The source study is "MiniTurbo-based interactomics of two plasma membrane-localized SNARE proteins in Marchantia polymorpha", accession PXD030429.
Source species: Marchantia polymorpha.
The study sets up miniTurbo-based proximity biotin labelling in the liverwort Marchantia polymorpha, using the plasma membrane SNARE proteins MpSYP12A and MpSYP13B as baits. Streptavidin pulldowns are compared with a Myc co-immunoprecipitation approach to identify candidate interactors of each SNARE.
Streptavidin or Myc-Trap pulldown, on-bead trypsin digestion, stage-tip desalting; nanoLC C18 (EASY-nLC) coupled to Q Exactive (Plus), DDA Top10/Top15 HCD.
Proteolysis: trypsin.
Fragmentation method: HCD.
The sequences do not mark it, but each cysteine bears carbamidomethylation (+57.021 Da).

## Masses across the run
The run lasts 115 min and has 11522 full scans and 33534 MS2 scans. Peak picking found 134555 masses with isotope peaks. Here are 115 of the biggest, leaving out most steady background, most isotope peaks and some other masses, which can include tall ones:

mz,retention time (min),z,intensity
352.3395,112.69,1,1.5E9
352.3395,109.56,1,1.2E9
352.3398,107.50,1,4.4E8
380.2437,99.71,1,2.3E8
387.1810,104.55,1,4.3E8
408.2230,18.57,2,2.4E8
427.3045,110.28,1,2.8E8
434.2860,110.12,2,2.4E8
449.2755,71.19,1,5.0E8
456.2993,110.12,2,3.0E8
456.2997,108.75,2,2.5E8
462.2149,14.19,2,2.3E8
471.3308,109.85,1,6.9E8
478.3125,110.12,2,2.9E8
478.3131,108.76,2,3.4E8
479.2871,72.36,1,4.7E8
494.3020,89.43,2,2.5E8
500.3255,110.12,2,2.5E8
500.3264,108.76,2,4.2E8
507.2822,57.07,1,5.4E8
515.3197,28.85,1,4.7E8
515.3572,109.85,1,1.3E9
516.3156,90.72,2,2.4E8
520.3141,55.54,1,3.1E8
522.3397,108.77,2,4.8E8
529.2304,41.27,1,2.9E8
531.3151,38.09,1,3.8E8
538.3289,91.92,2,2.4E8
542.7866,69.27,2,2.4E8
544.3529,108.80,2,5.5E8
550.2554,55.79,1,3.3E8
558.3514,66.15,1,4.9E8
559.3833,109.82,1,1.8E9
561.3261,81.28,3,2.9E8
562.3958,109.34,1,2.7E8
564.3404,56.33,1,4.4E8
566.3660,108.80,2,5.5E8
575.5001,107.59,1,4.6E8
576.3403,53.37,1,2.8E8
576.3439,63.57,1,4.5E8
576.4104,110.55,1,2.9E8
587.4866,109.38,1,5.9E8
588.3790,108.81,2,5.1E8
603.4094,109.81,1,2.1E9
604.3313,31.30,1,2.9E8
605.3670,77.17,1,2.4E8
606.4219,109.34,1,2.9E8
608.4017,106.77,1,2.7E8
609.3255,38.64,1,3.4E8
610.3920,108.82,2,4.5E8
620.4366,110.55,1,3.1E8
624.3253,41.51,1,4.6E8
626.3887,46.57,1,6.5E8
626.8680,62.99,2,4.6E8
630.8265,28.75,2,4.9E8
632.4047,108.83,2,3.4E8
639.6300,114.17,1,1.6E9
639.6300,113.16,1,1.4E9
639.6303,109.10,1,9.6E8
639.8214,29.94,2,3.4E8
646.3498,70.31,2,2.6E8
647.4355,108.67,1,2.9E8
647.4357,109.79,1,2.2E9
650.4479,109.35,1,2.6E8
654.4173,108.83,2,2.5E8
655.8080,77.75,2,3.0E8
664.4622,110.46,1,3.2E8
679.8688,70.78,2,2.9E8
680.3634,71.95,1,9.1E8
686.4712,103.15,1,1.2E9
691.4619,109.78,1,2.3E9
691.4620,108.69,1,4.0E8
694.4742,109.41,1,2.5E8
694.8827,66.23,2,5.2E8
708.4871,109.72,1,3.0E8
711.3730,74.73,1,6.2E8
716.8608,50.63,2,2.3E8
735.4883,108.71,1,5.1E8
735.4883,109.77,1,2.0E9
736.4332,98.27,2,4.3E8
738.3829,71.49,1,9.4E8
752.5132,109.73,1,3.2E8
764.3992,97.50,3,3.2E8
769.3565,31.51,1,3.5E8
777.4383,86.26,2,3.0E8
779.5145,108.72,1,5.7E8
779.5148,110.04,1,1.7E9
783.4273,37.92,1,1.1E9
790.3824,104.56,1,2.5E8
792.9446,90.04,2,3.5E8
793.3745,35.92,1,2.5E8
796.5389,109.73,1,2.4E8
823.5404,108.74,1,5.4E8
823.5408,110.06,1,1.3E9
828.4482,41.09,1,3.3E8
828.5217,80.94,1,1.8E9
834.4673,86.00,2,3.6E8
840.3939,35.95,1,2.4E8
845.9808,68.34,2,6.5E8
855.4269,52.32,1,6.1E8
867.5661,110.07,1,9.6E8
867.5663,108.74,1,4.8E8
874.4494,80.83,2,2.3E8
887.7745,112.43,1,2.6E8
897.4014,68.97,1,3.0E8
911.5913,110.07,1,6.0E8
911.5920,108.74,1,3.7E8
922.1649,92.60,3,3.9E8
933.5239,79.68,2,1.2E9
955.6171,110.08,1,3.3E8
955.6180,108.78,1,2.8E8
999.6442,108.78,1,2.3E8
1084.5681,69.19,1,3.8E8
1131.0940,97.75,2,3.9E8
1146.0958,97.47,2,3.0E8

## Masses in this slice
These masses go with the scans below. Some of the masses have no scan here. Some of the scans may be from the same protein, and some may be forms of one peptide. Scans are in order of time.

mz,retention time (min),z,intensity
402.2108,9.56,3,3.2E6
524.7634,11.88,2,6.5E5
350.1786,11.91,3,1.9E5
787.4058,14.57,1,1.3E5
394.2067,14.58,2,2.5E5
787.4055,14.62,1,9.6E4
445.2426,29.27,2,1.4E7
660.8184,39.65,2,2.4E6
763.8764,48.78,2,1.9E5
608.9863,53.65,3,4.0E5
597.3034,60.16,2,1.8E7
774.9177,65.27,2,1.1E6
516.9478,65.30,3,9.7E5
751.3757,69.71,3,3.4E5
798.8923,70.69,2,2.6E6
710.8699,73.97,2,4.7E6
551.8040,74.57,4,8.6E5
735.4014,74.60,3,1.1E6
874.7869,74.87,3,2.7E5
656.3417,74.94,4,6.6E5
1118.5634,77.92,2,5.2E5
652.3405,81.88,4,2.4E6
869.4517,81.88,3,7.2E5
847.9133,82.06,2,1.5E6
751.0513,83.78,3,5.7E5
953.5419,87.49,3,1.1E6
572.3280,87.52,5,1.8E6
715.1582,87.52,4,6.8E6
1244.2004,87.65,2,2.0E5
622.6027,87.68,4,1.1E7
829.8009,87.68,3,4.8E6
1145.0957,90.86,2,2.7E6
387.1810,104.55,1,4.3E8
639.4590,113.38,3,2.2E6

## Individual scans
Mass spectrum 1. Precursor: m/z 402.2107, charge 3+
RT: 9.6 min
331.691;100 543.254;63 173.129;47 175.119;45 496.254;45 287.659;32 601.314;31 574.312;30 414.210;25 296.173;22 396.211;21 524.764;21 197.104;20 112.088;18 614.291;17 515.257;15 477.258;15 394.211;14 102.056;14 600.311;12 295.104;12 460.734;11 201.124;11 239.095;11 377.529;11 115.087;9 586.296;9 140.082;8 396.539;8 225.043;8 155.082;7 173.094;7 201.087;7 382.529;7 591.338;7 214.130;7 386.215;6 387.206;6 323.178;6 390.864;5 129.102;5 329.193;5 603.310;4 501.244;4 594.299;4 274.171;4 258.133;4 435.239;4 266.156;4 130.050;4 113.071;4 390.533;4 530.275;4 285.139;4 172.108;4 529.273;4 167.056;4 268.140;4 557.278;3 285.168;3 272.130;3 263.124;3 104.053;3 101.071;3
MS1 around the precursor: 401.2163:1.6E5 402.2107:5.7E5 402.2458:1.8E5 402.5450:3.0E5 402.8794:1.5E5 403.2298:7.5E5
Candidates, best first:
1. GRAEEAPYRR (secure, 99%)
From: AAA+ ATPase domain-containing protein (AXG93_1923s1250, A0A176VCD4)
Annotated peaks:
ion	m/z
y1	175.119
y4	591.338
y4^2	296.173
y5^2	331.691
y6^2	396.211
y7^2	460.734
y8^2	496.254
b2	214.130
b3	285.168
b4	414.210
b5	543.254
b5^2	272.130
b6	614.291
y3-NH3	477.258
y4-NH3^2	287.659
y5-NH3^2	323.178
y6-H2O^2	387.206
b2-NH3	197.104
b3-NH3	268.140
b5-H2O^2	263.124
a4	386.215
a5	515.257
a6	586.296
precursor-NH3^3	396.539
internal-AE-CO	173.094
internal-AE	201.087
immonium E	102.056
immonium R-NH3	112.088

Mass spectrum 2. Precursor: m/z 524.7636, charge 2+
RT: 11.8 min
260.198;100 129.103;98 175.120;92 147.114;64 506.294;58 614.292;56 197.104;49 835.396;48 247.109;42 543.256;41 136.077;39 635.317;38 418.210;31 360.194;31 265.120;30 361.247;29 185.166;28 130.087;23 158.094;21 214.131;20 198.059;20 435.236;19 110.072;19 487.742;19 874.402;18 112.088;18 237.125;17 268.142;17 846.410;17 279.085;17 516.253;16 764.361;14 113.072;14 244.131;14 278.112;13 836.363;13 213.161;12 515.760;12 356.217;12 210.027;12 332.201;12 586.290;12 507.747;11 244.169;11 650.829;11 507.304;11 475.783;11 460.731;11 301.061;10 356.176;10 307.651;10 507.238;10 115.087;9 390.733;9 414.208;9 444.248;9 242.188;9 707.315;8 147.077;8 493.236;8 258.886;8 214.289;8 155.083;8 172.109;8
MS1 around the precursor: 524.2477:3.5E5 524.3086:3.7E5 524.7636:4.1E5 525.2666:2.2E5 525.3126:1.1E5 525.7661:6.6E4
Against scan 1, the neutral mass is about 156.10 Da lighter. Recurring here: that scan's b2, b4, b5, b6 and y1. Shifted by that mass: that scan's y4 to 435.236 (y3 here).
Candidates, best first:
1. GRAEEAPYR (secure, 99%)
From: AAA+ ATPase domain-containing protein (AXG93_1923s1250, A0A176VCD4)
Annotated peaks:
ion	m/z
y1	175.120
y3	435.236
y5	635.317
y6	764.361
y7	835.396
b2	214.131
b4	414.208
b5	543.256
b6	614.292
b6^2	307.651
b7^2	356.176
b8	874.402
y1-NH3	158.094
y3-NH3	418.210
y8-NH3^2	487.742
b2-NH3	197.104
b3-NH3	268.142
a8	846.410
precursor-H2O^2	515.760
precursor-NH3^2	516.253
immonium R-NH3	112.088
immonium Y	136.077

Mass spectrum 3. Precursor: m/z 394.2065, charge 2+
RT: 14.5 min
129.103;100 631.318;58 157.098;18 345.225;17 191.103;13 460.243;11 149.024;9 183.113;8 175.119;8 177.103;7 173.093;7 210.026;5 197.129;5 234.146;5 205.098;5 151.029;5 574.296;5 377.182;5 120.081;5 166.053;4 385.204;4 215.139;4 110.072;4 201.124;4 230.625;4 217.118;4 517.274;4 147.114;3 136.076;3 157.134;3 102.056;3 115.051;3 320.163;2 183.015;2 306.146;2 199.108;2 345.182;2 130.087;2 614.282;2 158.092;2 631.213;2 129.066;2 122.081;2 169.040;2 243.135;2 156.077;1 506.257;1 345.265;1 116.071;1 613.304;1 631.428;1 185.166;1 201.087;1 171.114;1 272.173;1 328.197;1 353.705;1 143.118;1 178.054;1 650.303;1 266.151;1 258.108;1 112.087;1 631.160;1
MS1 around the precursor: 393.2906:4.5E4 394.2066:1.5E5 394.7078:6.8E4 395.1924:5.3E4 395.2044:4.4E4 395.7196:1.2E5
Candidates, best first:
1. GVGGGDGLR (secure, 99%)
From: AAA+ ATPase domain-containing protein (AXG93_1923s1250, A0A176VCD4)
Annotated peaks:
ion	m/z
y1	175.119
y3	345.225
y5	517.274
y6	574.296
y7	631.318
b2	157.098
y1-NH3	158.092
y3-NH3	328.197
a2	129.103
precursor-H2O^2	385.204
internal-GG	115.051
internal-GL-CO	143.118
internal-GL	171.114
immonium R-NH3	112.087

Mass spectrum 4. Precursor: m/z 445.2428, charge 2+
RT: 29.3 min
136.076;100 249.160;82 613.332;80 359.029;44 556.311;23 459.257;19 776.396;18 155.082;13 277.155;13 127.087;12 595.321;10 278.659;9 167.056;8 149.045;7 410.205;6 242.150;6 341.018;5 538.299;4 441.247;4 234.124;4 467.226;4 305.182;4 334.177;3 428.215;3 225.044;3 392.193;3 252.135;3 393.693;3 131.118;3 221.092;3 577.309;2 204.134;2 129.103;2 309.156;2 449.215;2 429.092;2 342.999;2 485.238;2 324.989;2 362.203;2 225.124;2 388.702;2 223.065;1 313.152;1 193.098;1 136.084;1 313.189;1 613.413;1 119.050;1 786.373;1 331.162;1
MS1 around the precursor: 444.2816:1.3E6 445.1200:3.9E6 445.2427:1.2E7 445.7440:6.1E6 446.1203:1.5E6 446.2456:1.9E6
Candidates, best first:
1. LYGPPGTGK (secure, 99%)
From: AAA+ ATPase domain-containing protein (AXG93_1923s1250, A0A176VCD4)
Annotated peaks:
ion	m/z
y2	204.134
y3	305.182
y4	362.203
y5	459.257
y6	556.311
y6^2	278.659
y7	613.332
y8	776.396
y8^2	388.702
b2	277.155
b3	334.177
y1-H2O	129.103
y5-H2O	441.247
y6-H2O	538.299
y7-H2O	595.321
a2	249.160
internal-GP-CO	127.087
internal-GP	155.082
internal-YG-CO	193.098
internal-YG	221.092
internal-GPP	252.135
internal-GPPG	309.156
internal-PGTG	313.152
internal-PPGTG	410.205
immonium Y	136.076

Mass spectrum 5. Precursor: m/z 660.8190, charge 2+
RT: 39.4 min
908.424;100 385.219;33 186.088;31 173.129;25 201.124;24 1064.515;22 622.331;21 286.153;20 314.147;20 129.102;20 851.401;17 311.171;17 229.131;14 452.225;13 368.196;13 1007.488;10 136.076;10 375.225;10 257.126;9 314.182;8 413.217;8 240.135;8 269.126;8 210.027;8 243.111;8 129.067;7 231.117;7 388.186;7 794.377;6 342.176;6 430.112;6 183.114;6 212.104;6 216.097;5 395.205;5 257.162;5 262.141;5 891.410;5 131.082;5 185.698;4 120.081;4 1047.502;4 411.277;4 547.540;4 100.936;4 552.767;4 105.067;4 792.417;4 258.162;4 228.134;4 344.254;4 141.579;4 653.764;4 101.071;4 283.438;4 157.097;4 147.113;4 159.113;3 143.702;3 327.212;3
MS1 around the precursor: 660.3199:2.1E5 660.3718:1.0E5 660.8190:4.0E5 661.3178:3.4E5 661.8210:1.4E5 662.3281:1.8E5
Candidates, best first:
1. AGGAGVGGGDGLRNY (secure, 99%)
From: AAA+ ATPase domain-containing protein (AXG93_1923s1250, A0A176VCD4)
Annotated peaks:
ion	m/z
y3	452.225
y5	622.331
y7	794.377
y8	851.401
y9	908.424
y10	1007.488
y11	1064.515
b2	129.067
b3	186.088
b4	257.126
b5	314.147
b6	413.217
b6-H2O	395.205
a2	101.071
a4	229.131
a5	286.153
a6	385.219
internal-GV-CO	129.102
internal-GV	157.097
internal-AGV	228.134
internal-GGAG	243.111
internal-GLR	327.212
immonium Y	136.076

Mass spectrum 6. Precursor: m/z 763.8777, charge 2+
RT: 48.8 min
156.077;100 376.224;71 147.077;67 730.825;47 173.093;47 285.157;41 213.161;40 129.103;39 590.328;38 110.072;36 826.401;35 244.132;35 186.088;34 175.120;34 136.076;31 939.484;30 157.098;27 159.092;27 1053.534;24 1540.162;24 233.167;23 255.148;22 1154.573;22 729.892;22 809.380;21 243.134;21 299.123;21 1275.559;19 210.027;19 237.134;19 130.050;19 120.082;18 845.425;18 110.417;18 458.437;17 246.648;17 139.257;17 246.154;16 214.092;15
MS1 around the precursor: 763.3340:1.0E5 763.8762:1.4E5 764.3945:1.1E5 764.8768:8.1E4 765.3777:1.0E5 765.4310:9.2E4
Candidates, best first:
1. VGSETNIQDNTLVH (secure, 99%)
From: Uncharacterized protein (AXG93_1052s1320, A0A176VU33)
Annotated peaks:
ion	m/z
y1	156.077
y2	255.148
y7	826.401
y8	939.484
y9	1053.534
y10	1154.573
b2	157.098
b3	244.132
y2-H2O	237.134
y7-NH3	809.380
a2	129.103
immonium H	110.072

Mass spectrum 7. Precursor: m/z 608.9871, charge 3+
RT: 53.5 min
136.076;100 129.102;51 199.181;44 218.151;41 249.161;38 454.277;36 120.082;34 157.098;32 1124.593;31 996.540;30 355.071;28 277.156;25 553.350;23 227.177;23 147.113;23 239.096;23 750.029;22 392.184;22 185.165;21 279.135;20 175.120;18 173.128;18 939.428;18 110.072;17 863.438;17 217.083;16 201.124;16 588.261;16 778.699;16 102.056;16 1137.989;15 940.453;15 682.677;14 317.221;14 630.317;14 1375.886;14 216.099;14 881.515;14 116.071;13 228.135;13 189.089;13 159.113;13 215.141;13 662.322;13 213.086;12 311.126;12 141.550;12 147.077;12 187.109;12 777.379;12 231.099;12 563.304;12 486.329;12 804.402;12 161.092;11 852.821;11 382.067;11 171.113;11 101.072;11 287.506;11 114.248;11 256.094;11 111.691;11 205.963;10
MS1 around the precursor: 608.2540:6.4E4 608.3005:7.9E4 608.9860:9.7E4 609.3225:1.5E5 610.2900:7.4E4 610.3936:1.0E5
Compared with scan 6, this peptide measures about 298.20 Da heavier. Shared peaks include scan 6's b2. Moved by the same mass: scan 6's y1 to 454.277 (y4 here), y2 to 553.350 (y5 here), y7 to 1124.593 (y10 here).
Candidates, best first:
1. VGSETNIQDNTLVHVAK (secure, 99%)
From: Uncharacterized protein (AXG93_1052s1320, A0A176VU33)
Annotated peaks:
ion	m/z
y1	147.113
y2	218.151
y3	317.221
y3^2	159.113
y4	454.277
y5	553.350
y8	881.515
y9	996.540
y10	1124.593
y16^2	863.438
b2	157.098
b6	588.261
b15^2	804.402
y2-NH3	201.124
a2	129.102
immonium Q	101.072
immonium E	102.056
immonium H	110.072

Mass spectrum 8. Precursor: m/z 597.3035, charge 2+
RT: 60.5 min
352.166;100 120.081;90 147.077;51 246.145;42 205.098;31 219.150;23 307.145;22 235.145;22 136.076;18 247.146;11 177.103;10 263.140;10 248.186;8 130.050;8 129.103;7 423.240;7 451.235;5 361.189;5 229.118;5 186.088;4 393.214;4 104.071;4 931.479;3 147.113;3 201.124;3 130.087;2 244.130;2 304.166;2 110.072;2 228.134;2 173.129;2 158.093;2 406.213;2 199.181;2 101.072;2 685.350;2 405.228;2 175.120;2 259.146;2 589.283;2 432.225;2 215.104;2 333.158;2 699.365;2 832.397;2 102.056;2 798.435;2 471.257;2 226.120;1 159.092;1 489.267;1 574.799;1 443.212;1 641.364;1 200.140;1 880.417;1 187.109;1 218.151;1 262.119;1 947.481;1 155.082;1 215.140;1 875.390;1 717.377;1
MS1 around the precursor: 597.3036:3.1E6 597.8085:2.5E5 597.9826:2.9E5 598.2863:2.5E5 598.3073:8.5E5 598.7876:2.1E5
Candidates, best first:
1. YVVDIDKNID (favoured, 70%)
From: AAA+ ATPase domain-containing protein (AXG93_1923s1250, A0A176VCD4), if the peptide is right
Annotated peaks:
ion	m/z
y4	489.267
y6	717.377
y7	832.397
y8	931.479
b2	263.140
b8	947.481
y2-H2O	229.118
y4-H2O	471.257
y6-H2O	699.365
a2	235.145
immonium Y	136.076

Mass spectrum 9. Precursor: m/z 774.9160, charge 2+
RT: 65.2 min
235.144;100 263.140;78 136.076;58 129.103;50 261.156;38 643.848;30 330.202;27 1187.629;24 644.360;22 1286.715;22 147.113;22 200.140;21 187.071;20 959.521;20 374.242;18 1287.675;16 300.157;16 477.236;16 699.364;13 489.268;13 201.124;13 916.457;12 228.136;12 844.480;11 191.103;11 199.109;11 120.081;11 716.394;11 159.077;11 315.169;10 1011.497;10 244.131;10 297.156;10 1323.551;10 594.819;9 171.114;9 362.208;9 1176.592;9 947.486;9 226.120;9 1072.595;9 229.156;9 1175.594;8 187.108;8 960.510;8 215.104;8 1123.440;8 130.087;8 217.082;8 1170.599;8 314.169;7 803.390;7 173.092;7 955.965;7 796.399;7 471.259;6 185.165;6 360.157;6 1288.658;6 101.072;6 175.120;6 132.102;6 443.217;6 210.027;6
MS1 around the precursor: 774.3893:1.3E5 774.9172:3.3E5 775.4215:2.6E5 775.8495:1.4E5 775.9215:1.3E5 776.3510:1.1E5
Candidates, best first:
1. YVVDIDKNIDINK (secure, 99%)
From: AAA+ ATPase domain-containing protein (AXG93_1923s1250, A0A176VCD4)
Annotated peaks:
ion	m/z
y1	147.113
y2	261.156
y3	374.242
y4	489.268
y6	716.394
y7	844.480
y8	959.521
y9	1072.595
y10	1187.629
y11^2	643.848
b2	263.140
b3	362.208
b4	477.236
b8	947.486
b10	1175.594
y1-H2O	129.103
y1-NH3	130.087
y2-NH3	244.131
y4-H2O	471.259
y6-NH3	699.364
y10-NH3	1170.599
a2	235.144
internal-VD-CO	187.108
internal-NI-CO	200.140
internal-VD	215.104
internal-NI	228.136
internal-VVD	314.169
internal-VDID	443.217
immonium Y	136.076
b10 M+1	1176.592

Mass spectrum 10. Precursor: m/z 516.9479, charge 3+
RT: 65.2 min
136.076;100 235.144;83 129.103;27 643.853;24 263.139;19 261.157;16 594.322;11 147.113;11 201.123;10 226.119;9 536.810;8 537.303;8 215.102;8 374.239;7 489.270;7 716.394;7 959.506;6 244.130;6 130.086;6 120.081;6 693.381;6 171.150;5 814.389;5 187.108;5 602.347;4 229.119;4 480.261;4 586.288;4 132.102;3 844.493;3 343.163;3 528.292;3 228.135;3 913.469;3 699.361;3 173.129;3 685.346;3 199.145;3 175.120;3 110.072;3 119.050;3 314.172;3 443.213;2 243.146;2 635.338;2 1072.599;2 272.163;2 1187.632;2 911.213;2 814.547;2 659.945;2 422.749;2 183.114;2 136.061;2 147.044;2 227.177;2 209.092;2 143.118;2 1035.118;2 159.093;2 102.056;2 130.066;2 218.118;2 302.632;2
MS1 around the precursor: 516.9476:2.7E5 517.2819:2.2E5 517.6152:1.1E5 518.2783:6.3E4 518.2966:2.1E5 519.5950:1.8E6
The same neutral mass as scan 9, in a different charge state and at about the same time. Shared peaks include scan 9's y3, y4, y6, y7, y8, y9, y10 and y11^2.
Candidates, best first:
1. YVVDIDKNIDINK (secure, 99%)
From: AAA+ ATPase domain-containing protein (AXG93_1923s1250, A0A176VCD4)
Annotated peaks:
ion	m/z
y1	147.113
y2	261.157
y3	374.239
y4	489.270
y5	602.347
y6	716.394
y7	844.493
y7^2	422.749
y8	959.506
y8^2	480.261
y9	1072.599
y9^2	536.810
y10	1187.632
y10^2	594.322
y11^2	643.853
y12^2	693.381
b2	263.139
y1-H2O	129.103
y1-NH3	130.086
y2-H2O	243.146
y2-NH3	244.130
y6-NH3	699.361
y9-NH3^2	528.292
y11-NH3^2	635.338
a2	235.144
internal-VV-CO	171.150
internal-VD-CO	187.108
internal-VV	199.145
internal-DI-CO	201.123
internal-VD	215.102
internal-NI	228.135
internal-DI	229.119
internal-VVD	314.172
internal-NID	343.163
internal-VDID	443.213
immonium Y	136.076

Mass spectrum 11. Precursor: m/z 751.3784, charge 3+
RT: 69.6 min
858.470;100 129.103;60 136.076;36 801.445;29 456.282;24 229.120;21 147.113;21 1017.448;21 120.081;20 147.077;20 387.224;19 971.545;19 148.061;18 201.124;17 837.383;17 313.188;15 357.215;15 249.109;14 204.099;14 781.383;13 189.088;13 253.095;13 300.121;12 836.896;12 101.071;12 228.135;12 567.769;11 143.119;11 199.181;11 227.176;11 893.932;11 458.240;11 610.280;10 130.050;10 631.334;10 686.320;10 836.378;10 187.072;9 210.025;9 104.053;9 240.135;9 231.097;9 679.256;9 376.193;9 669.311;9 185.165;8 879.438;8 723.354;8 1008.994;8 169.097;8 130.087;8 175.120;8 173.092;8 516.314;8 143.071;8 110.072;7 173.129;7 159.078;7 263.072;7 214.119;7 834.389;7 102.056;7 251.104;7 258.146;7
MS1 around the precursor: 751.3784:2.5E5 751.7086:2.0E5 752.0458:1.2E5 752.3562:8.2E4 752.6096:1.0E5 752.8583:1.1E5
Candidates, best first:
1. VEKVPDSTYDM[Oxidation]IGGLDQQIK (secure, 99%)
From: AAA+ ATPase domain-containing protein (AXG93_1923s1250, A0A176VCD4)
Annotated peaks:
ion	m/z
y1	147.113
y4	516.314
y5	631.334
y7	801.445
y8	858.470
y9	971.545
b2	229.120
b3	357.215
b4	456.282
b10^2	567.769
y1-H2O	129.103
y1-NH3	130.087
a2	201.124
internal-IGG	228.135
internal-PDS	300.121
internal-PDSTYD	679.256
immonium Q	101.071
immonium E	102.056
immonium M	104.053
immonium Y	136.076

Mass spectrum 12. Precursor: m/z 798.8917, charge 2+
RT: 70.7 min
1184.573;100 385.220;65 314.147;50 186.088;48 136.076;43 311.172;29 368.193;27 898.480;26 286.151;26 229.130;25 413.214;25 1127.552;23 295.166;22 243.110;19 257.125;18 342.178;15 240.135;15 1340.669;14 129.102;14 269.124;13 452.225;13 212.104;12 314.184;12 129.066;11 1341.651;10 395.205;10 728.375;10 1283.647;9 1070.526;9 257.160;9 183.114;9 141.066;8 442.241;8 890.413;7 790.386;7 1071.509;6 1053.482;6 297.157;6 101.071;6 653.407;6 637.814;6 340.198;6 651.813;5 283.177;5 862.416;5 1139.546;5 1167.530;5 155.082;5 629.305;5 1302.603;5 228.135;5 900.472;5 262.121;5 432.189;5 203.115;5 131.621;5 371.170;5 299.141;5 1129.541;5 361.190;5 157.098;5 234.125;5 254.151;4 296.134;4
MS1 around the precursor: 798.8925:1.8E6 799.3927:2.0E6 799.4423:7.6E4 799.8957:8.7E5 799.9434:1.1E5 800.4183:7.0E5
Compared with scan 5, this peptide measures about 276.15 Da heavier. The peaks in common include scan 5's b2, b3, b4, b5 and b6. Shifted by that mass: scan 5's y3 to 728.375 (y5 here), y5 to 898.480 (y7 here), y7 to 1070.526 (y9 here), y8 to 1127.552 (y10 here), y9 to 1184.573 (y11 here).
Candidates, best first:
1. AGGAGVGGGDGLRNYYL (secure, 99%)
From: AAA+ ATPase domain-containing protein (AXG93_1923s1250, A0A176VCD4)
Annotated peaks:
ion	m/z
y2	295.166
y5	728.375
y7	898.480
y9	1070.526
y10	1127.552
y11	1184.573
y12	1283.647
y13	1340.669
b2	129.066
b3	186.088
b4	257.125
b5	314.147
b6	413.214
b14	1139.546
b15^2	651.813
b5-H2O	296.134
b6-H2O	395.205
b7-H2O	452.225
a2	101.071
a4	229.130
a5	286.151
a6	385.220
precursor-NH3^2	790.386
internal-GV-CO	129.102
internal-GV	157.098
internal-AGV	228.135
internal-GGAG	243.110
internal-DGLR	442.241
immonium Y	136.076

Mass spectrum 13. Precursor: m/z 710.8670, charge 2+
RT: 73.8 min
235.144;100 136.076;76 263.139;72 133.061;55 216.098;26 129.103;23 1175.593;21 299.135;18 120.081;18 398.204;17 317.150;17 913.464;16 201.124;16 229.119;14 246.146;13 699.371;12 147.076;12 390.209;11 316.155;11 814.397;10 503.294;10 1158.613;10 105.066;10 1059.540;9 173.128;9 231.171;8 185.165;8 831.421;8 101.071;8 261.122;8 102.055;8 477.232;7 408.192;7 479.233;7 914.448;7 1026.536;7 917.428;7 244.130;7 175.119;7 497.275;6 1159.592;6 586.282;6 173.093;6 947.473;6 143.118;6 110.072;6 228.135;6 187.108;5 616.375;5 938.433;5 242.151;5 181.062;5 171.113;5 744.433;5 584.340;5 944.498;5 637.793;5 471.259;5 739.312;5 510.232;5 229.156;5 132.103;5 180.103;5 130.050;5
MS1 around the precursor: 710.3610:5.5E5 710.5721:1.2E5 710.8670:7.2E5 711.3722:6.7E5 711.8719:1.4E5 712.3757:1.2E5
Relative to scan 9, this peptide measures about 128.10 Da lighter. The peaks in common include that scan's b2, b4, b8 and b10. Moved by the same mass: scan 9's y2 to 133.061 (y1 here), y3 to 246.146 (y2 here), y8 to 831.421 (y7 here), y9 to 944.498 (y8 here), y10 to 1059.540 (y9 here).
Candidates, best first:
1. YVVDIDKNIDIN (secure, 99%)
From: AAA+ ATPase domain-containing protein (AXG93_1923s1250, A0A176VCD4)
Annotated peaks:
ion	m/z
y1	133.061
y2	246.146
y7	831.421
y8	944.498
y9	1059.540
y10	1158.613
b2	263.139
b4	477.232
b8	947.473
b10	1175.593
y2-H2O	228.135
y2-NH3	229.119
y6-NH3	699.371
y7-NH3	814.397
a2	235.144
internal-DK	244.130
internal-IDKN	471.259
immonium Y	136.076

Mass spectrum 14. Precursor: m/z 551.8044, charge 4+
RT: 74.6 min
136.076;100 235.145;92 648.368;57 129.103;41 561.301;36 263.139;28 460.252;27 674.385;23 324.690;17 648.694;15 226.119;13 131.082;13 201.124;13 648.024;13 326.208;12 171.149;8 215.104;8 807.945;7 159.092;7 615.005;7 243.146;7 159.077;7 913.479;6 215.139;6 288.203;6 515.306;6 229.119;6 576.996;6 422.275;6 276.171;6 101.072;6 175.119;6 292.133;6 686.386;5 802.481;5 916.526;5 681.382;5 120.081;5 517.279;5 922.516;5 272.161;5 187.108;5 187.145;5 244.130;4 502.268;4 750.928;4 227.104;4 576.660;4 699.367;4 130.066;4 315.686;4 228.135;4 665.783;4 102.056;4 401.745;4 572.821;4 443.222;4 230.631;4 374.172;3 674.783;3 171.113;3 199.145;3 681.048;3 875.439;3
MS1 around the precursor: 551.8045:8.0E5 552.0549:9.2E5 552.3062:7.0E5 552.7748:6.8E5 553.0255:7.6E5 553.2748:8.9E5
Relative to scan 10, this peptide measures about 655.37 Da heavier. Shared peaks include that scan's b2. Moved by the same mass, divided by the ion's charge: scan 10's y1 to 802.481 (y7 here), y2 to 916.526 (y8 here), y8^2 to 807.945 (y14^2 here).
Candidates, best first:
1. YVVDIDKNIDINKITPSTR (secure, 99%)
From: AAA+ ATPase domain-containing protein (AXG93_1923s1250, A0A176VCD4)
Annotated peaks:
ion	m/z
y1	175.119
y2	276.171
y4	460.252
y4^2	230.631
y5	561.301
y6	674.385
y7	802.481
y7^2	401.745
y8	916.526
y9^2	515.306
y10^2	572.821
y12^2	686.386
y14^2	807.945
y15^3	576.660
y16^3	615.005
y17^3	648.024
y18^3	681.048
b2	263.139
y4-NH3	443.222
y16-NH3^2	913.479
a2	235.145
internal-VV-CO	171.149
internal-VD-CO	187.108
internal-IT-CO	187.145
internal-VV	199.145
internal-DI-CO	201.124
internal-VD	215.104
internal-IT	215.139
internal-NI	228.135
internal-DI	229.119
internal-KN	243.146
internal-DK	244.130
immonium Y	136.076
y15^3 M+1	576.996
y18^3 M+1	681.382

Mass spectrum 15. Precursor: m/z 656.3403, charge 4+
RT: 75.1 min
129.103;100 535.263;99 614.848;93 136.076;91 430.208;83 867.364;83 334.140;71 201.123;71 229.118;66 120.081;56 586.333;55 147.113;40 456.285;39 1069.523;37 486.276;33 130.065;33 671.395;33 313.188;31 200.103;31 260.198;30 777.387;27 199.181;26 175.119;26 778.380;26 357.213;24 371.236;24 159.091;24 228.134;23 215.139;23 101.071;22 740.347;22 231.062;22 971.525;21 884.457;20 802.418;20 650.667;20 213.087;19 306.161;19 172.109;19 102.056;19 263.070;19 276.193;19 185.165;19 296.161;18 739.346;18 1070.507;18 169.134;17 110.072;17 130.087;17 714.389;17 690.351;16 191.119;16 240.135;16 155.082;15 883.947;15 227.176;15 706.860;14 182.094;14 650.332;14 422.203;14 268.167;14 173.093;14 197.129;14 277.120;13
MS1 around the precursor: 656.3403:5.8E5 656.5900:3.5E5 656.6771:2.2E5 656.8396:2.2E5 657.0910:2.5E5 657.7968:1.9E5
Relative to scan 11, this peptide measures about 370.22 Da heavier. The peaks in common include scan 11's b2, b3, b4 and y1.
Candidates, best first:
1. VEKVPDSTYDM[Oxidation]IGGLDQQIKEIK (probable, 90%)
From: AAA+ ATPase domain-containing protein (AXG93_1923s1250, A0A176VCD4)
Annotated peaks:
ion	m/z
y1	147.113
y2	260.198
y10^2	586.333
y11^2	614.848
y12^2	671.395
y14^2	802.418
y15^2	883.947
b2	229.118
b3	357.213
b4	456.285
y1-H2O	129.103
y1-NH3	130.087
y3-H2O	371.236
b5-H2O^2	268.167
a2	201.123
internal-IGG	228.134
immonium Q	101.071
immonium E	102.056
immonium Y	136.076

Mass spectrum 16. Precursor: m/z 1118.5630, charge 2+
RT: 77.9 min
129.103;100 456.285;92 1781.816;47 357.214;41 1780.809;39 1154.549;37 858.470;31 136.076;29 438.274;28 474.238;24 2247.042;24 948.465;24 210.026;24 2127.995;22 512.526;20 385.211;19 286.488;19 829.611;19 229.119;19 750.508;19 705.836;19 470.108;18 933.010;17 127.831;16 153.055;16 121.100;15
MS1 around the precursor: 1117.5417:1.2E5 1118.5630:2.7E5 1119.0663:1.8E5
Compared with scan 11, the neutral mass is about 16.00 Da lighter. Shared peaks include that scan's b2, b3, b4 and y8.
Candidates, best first:
1. VEKVPDSTYDMIGGLDQQIK (uncertain, 60%)
From: AAA+ ATPase domain-containing protein (AXG93_1923s1250, A0A176VCD4), if the peptide is right
Annotated peaks:
ion	m/z
y8	858.470
b2	229.119
b3	357.214
b4	456.285
y1-H2O	129.103
b4-H2O	438.274
immonium Y	136.076

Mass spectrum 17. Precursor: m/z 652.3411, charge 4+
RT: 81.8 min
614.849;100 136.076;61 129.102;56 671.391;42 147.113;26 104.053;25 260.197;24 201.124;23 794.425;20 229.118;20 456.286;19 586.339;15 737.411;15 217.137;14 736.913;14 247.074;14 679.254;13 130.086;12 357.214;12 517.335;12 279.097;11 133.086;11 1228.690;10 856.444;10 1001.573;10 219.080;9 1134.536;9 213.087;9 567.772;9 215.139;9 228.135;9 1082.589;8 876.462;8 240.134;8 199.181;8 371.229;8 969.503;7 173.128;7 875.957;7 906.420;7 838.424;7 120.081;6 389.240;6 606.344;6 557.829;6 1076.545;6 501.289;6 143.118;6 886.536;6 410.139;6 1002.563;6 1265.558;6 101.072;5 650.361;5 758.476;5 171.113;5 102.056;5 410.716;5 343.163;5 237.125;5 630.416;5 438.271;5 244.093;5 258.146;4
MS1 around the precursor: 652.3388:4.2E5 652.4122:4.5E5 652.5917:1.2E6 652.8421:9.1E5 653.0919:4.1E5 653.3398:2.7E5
Compared with scan 15, this peptide measures about 16.00 Da lighter. The peaks in common include that scan's b2, b3, b4, y1, y2, y10^2, y11^2 and y12^2. Moved by the same mass, divided by the ion's charge: scan 15's y14^2 to 794.425, y15^2 to 875.957.
Candidates, best first:
1. VEKVPDSTYDMIGGLDQQIKEIK (secure, 99%)
From: AAA+ ATPase domain-containing protein (AXG93_1923s1250, A0A176VCD4)
Annotated peaks:
ion	m/z
y1	147.113
y2	260.197
y3	389.240
y4	517.335
y5	630.416
y6	758.476
y7	886.536
y8	1001.573
y8^2	501.289
y9^2	557.829
y10^2	586.339
y11	1228.690
y11^2	614.849
y12^2	671.391
y13^2	736.913
y14^2	794.425
y15^2	875.957
b2	229.118
b3	357.214
b4	456.286
b8	856.444
b10	1134.536
b10^2	567.772
y1-H2O	129.102
y1-NH3	130.086
y3-H2O	371.229
b4-H2O	438.271
b8-H2O	838.424
a2	201.124
internal-IG-CO	143.118
internal-IG	171.113
internal-PD	213.087
internal-DM-CO	219.080
internal-IGG	228.135
internal-EK-H2O	240.134
internal-DQ	244.093
internal-DM	247.074
internal-EK	258.146
internal-YD	279.097
internal-GGLD	343.163
internal-YDM	410.139
internal-PDSTYD	679.254
immonium Q	101.072
immonium E	102.056
immonium M	104.053
immonium Y	136.076
y13^2 M+1	737.411
y15^2 M+1	876.462

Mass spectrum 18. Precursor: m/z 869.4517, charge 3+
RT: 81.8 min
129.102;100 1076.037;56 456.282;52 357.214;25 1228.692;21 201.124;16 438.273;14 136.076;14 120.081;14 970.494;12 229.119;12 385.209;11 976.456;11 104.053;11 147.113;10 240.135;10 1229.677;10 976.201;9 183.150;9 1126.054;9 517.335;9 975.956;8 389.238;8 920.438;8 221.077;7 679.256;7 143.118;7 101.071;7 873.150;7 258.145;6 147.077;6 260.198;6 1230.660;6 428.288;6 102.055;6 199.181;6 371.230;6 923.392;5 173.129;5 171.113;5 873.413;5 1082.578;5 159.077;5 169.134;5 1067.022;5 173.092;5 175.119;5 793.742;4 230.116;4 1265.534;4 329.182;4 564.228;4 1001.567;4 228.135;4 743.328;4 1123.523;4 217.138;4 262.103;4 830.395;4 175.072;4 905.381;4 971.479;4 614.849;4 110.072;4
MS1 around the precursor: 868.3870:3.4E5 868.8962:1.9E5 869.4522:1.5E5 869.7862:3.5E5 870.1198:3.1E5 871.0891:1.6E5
The same neutral mass as scan 17, in a different charge state and at about the same time. Shared peaks include that scan's b4, y1, y2, y3, y4, y8, y11 and y11^2.
Candidates, best first:
1. VEKVPDSTYDMIGGLDQQIKEIK (probable, 90%)
From: AAA+ ATPase domain-containing protein (AXG93_1923s1250, A0A176VCD4)
Annotated peaks:
ion	m/z
y1	147.113
y2	260.198
y3	389.238
y4	517.335
y8	1001.567
y11	1228.692
y11^2	614.849
y19^2	1076.037
b2	229.119
b3	357.214
b4	456.282
y1-H2O	129.102
y3-H2O	371.230
b4-H2O	438.273
a2	201.124
a4	428.288
internal-IG-CO	143.118
internal-IG	171.113
internal-IGG	228.135
internal-EK-H2O	240.135
internal-EK	258.145
internal-PDSTY	564.228
internal-PDSTYD	679.256
immonium Q	101.071
immonium E	102.055
immonium M	104.053
immonium Y	136.076

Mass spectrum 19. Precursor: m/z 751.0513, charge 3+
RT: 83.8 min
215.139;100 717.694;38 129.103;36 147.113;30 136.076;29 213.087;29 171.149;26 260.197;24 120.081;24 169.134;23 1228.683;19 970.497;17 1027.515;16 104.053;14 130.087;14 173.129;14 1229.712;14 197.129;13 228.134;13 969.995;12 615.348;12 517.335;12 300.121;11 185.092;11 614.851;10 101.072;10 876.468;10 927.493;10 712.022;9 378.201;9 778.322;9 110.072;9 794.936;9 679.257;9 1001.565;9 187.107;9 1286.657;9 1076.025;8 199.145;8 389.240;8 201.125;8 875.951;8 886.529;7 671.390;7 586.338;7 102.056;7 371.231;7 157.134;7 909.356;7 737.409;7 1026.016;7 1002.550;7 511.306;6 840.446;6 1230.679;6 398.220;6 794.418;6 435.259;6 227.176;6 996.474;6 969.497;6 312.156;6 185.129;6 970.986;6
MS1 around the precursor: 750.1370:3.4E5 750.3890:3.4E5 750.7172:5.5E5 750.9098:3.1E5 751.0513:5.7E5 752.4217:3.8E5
Candidates, best first:
1. VPDSTYDMIGGLDQQIKEIK picked at isotope +1 (secure, 99%)
From: AAA+ ATPase domain-containing protein (AXG93_1923s1250, A0A176VCD4)
Annotated peaks:
ion	m/z
y1	147.113
y2	260.197
y3	389.240
y4	517.335
y7	886.529
y8	1001.565
y10^2	586.338
y11	1228.683
y11^2	614.851
y12^2	671.390
y14^2	794.418
y15^2	875.951
y17^2	969.995
y18^2	1027.515
y19^2	1076.025
y19^3	717.694
b2	197.129
b3	312.156
b7	778.322
b8	909.356
y1-H2O	129.103
y1-NH3	130.087
y3-H2O	371.231
y7-NH3^2	435.259
a2	169.134
internal-IGG	228.134
internal-PDS	300.121
internal-PDSTYD	679.257
immonium Q	101.072
immonium E	102.056
immonium M	104.053
immonium Y	136.076
y11^2 M+1	615.348
y17^2 M+1	970.497

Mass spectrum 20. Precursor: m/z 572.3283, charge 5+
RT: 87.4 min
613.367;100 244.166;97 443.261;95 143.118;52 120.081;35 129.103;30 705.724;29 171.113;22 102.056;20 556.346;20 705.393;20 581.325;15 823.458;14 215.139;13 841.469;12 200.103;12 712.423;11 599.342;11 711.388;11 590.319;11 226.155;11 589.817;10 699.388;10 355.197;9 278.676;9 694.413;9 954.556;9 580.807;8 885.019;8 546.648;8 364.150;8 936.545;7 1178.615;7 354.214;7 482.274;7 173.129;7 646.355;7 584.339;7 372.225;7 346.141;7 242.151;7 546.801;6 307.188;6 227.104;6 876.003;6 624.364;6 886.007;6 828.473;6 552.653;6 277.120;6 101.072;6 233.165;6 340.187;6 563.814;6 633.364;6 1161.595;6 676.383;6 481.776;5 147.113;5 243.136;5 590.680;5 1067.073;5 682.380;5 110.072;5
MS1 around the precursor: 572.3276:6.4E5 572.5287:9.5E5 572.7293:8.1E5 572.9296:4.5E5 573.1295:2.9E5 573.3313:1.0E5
Candidates, best first:
1. EIKEVIELPIKHPELFESLGIAQPK (secure, 99%)
From: AAA+ ATPase domain-containing protein (AXG93_1923s1250, A0A176VCD4)
Annotated peaks:
ion	m/z
y1	147.113
y2	244.166
y3	372.225
y4	443.261
y5	556.346
y5^2	278.676
y6	613.367
y6^2	307.188
b2	243.136
b5	599.342
b6	712.423
b7	841.469
b8	954.556
b14^2	828.473
b14^3	552.653
b15^2	885.019
b17^3	682.380
b18^3	711.388
y1-H2O	129.103
y2-H2O	226.155
y3-H2O	354.214
y3-NH3	355.197
b5-H2O	581.325
b6-H2O	694.413
b7-H2O	823.458
b8-H2O	936.545
b15-H2O^2	876.003
a1	102.056
a2	215.139
internal-LG-CO	143.118
internal-LG	171.113
internal-AQ	200.103
internal-PE	227.104
internal-GIA	242.151
internal-FE	277.120
internal-ELP	340.187
internal-FES-H2O	346.141
internal-FES	364.150
immonium Q	101.072
immonium H	110.072
immonium F	120.081

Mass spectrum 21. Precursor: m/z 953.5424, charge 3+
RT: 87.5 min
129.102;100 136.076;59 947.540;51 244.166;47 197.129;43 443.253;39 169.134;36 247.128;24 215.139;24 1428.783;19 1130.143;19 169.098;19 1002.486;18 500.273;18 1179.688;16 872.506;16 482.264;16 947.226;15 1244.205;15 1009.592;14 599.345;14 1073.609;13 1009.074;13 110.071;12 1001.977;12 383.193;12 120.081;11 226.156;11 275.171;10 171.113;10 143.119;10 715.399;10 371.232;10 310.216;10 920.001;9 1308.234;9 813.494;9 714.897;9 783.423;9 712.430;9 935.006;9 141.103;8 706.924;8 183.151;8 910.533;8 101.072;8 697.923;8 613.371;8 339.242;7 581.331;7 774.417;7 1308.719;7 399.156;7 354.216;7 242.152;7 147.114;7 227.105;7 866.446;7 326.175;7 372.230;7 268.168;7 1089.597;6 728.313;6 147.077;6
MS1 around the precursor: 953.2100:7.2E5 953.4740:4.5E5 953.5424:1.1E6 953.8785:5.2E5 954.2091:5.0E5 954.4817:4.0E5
Candidates, best first:
1. EIKEVIELPIKHPELFESLGIAQPK picked at isotope +1 (secure, 99%)
From: AAA+ ATPase domain-containing protein (AXG93_1923s1250, A0A176VCD4)
Annotated peaks:
ion	m/z
y1	147.114
y2	244.166
y3	372.230
y6	613.371
y8	813.494
y10	1089.597
y13	1428.783
y13^2	714.897
y14^2	783.423
y18^2	1009.074
y19^2	1073.609
y20^2	1130.143
y21^2	1179.688
y22^2	1244.205
y23^2	1308.234
y23^3	872.506
b3	371.232
b4	500.273
b5	599.345
b6	712.430
y1-H2O	129.102
y2-H2O	226.156
y3-H2O	354.216
y14-H2O^2	774.417
b4-H2O	482.264
b5-H2O	581.331
b12-NH3^2	706.924
a2	215.139
precursor-H2O^3	947.226
precursor-NH3^3	947.540
internal-LG-CO	143.119
internal-LG	171.113
internal-PE	227.105
internal-GIA	242.152
internal-PIK	339.242
immonium Q	101.072
immonium H	110.071
immonium F	120.081
y13^2 M+1	715.399

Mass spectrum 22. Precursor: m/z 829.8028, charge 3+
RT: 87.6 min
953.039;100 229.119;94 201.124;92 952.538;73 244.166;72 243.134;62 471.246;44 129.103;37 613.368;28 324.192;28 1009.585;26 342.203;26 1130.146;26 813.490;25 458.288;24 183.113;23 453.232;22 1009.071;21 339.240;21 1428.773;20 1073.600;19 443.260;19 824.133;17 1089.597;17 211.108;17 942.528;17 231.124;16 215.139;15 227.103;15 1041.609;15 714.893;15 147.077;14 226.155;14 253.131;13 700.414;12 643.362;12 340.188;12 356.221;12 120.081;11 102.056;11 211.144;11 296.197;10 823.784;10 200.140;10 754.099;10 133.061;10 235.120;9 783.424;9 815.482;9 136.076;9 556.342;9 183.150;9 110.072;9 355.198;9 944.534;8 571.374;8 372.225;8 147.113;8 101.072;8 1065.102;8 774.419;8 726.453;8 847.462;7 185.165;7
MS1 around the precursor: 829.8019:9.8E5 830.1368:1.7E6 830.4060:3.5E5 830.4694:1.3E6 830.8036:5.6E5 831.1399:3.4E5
Compared with scan 20, this peptide measures about 370.22 Da lighter. The peaks in common include that scan's y1, y2, y3, y4, y5 and y6. Shifted by that mass, divided by the ion's charge: scan 20's b5 to 229.119 (b2 here), b6 to 342.203 (b3 here), b7 to 471.246 (b4 here), b14^2 to 643.362 (b11^2 here).
Candidates, best first:
1. EVIELPIKHPELFESLGIAQPK (secure, 99%)
From: AAA+ ATPase domain-containing protein (AXG93_1923s1250, A0A176VCD4)
Annotated peaks:
ion	m/z
y1	147.113
y2	244.166
y3	372.225
y4	443.260
y5	556.342
y6	613.368
y7	726.453
y8	813.490
y9	942.528
y10	1089.597
y13	1428.773
y13^2	714.893
y14^2	783.424
y15^2	847.462
y17^2	952.538
y18^2	1009.071
y19^2	1073.600
y20^2	1130.146
b2	229.119
b3	342.203
b4	471.246
b11^2	643.362
y1-H2O	129.103
y2-H2O	226.155
y3-NH3	355.198
y14-H2O^2	774.419
b2-H2O	211.108
b3-H2O	324.192
b4-H2O	453.232
b9-H2O	1041.609
a1	102.056
a2	201.124
precursor-NH3^3	824.133
internal-LP-CO	183.150
internal-LP	211.144
internal-IE-CO	215.139
internal-PE	227.103
internal-HP	235.120
internal-IE	243.134
internal-PIK	339.240
internal-ELP	340.188
internal-IEL	356.221
immonium Q	101.072
immonium H	110.072
immonium F	120.081
y17^2 M+1	953.039

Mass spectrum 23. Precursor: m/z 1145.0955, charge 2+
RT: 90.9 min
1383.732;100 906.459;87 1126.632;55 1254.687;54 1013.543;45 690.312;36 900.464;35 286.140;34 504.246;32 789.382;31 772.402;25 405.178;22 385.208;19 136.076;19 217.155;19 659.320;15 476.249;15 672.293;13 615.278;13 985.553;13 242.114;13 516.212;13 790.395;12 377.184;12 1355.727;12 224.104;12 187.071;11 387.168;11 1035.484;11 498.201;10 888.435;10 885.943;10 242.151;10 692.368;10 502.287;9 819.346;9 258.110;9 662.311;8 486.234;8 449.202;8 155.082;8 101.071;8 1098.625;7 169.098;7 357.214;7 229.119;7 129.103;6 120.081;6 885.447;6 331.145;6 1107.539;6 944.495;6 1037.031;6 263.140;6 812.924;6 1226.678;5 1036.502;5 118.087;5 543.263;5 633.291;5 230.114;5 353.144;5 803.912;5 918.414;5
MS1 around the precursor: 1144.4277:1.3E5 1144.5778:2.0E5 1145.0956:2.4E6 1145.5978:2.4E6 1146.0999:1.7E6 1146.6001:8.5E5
Candidates, best first:
1. MLREELQLLQEPGSYVGEVV (secure, 99%)
From: AAA+ ATPase domain-containing protein (AXG93_1923s1250, A0A176VCD4)
Annotated peaks:
ion	m/z
y1	118.087
y2	217.155
y5	502.287
y9	906.459
b5	659.320
b6	772.402
b7	900.464
b8	1013.543
b9	1126.632
b10	1254.687
b11	1383.732
b11^2	692.368
b14^2	812.924
b18^2	1037.031
y4-H2O	385.208
b14-H2O^2	803.912
b15-H2O^2	885.447
b15-NH3^2	885.943
a8	985.553
internal-PG	155.082
internal-GE	187.071
internal-PGS-H2O	224.104
internal-EV	229.119
internal-QE-CO	230.114
internal-PGS	242.114
internal-LQ	242.151
internal-QE	258.110
internal-YV	263.140
internal-VGE	286.140
internal-PGSY	405.178
internal-YVGE	449.202
internal-PGSYV	504.246
immonium Q	101.071
immonium Y	136.076

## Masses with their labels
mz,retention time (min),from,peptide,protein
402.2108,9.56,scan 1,GRAEEAPYRR,AAA+ ATPase domain-containing protein (A0A176VCD4)
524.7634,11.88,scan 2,GRAEEAPYR,AAA+ ATPase domain-containing protein (A0A176VCD4)
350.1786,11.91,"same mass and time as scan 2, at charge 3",GRAEEAPYR,AAA+ ATPase domain-containing protein (A0A176VCD4)
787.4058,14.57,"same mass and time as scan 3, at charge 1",GVGGGDGLR,AAA+ ATPase domain-containing protein (A0A176VCD4)
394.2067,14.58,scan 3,GVGGGDGLR,AAA+ ATPase domain-containing protein (A0A176VCD4)
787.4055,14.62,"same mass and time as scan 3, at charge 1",GVGGGDGLR,AAA+ ATPase domain-containing protein (A0A176VCD4)
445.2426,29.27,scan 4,LYGPPGTGK,AAA+ ATPase domain-containing protein (A0A176VCD4)
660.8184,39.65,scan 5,AGGAGVGGGDGLRNY,AAA+ ATPase domain-containing protein (A0A176VCD4)
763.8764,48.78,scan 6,VGSETNIQDNTLVH,Uncharacterized protein (A0A176VU33)
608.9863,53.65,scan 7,VGSETNIQDNTLVHVAK,Uncharacterized protein (A0A176VU33)
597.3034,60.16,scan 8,YVVDIDKNID (uncertain),"AAA+ ATPase domain-containing protein (A0A176VCD4), if the peptide is right"
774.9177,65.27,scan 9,YVVDIDKNIDINK,AAA+ ATPase domain-containing protein (A0A176VCD4)
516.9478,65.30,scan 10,YVVDIDKNIDINK,AAA+ ATPase domain-containing protein (A0A176VCD4)
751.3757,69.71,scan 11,VEKVPDSTYDM[Oxidation]IGGLDQQIK,AAA+ ATPase domain-containing protein (A0A176VCD4)
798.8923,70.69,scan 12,AGGAGVGGGDGLRNYYL,AAA+ ATPase domain-containing protein (A0A176VCD4)
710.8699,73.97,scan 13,YVVDIDKNIDIN,AAA+ ATPase domain-containing protein (A0A176VCD4)
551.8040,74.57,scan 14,YVVDIDKNIDINKITPSTR,AAA+ ATPase domain-containing protein (A0A176VCD4)
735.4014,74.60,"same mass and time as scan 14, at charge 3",YVVDIDKNIDINKITPSTR,AAA+ ATPase domain-containing protein (A0A176VCD4)
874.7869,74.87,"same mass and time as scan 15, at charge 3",VEKVPDSTYDM[Oxidation]IGGLDQQIKEIK,AAA+ ATPase domain-containing protein (A0A176VCD4)
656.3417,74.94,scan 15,VEKVPDSTYDM[Oxidation]IGGLDQQIKEIK,AAA+ ATPase domain-containing protein (A0A176VCD4)
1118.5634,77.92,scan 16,VEKVPDSTYDMIGGLDQQIK (uncertain),"AAA+ ATPase domain-containing protein (A0A176VCD4), if the peptide is right"
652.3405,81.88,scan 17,VEKVPDSTYDMIGGLDQQIKEIK,AAA+ ATPase domain-containing protein (A0A176VCD4)
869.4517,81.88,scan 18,VEKVPDSTYDMIGGLDQQIKEIK,AAA+ ATPase domain-containing protein (A0A176VCD4)
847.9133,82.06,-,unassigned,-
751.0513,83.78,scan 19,VPDSTYDMIGGLDQQIKEIK picked at isotope +1,AAA+ ATPase domain-containing protein (A0A176VCD4)
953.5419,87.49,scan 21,EIKEVIELPIKHPELFESLGIAQPK picked at isotope +1,AAA+ ATPase domain-containing protein (A0A176VCD4)
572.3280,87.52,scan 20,EIKEVIELPIKHPELFESLGIAQPK,AAA+ ATPase domain-containing protein (A0A176VCD4)
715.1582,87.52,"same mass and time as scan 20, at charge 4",EIKEVIELPIKHPELFESLGIAQPK,AAA+ ATPase domain-containing protein (A0A176VCD4)
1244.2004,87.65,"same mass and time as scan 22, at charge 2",EVIELPIKHPELFESLGIAQPK,AAA+ ATPase domain-containing protein (A0A176VCD4)
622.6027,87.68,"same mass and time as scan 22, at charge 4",EVIELPIKHPELFESLGIAQPK,AAA+ ATPase domain-containing protein (A0A176VCD4)
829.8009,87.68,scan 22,EVIELPIKHPELFESLGIAQPK,AAA+ ATPase domain-containing protein (A0A176VCD4)
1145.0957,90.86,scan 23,MLREELQLLQEPGSYVGEVV,AAA+ ATPase domain-containing protein (A0A176VCD4)
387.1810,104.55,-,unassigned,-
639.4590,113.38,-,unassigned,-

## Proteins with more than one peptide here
- Scans 1, 2, 3, 4, 5, 9, 10, 11, 12, 13, 14, 15, 17, 18, 19, 20, 21, 22 and 23: 15 peptides of AAA+ ATPase domain-containing protein (AXG93_1923s1250, A0A176VCD4). These scans cover residues 131-157, 190-209, 227-245, 272-316 and 320-328 of its 539 residues. Scans 8 and 16 may belong here too.
- Scans 6 and 7: 2 peptides of Uncharacterized protein (AXG93_1052s1320, A0A176VU33). These scans cover residues 94-110 of its 268 residues.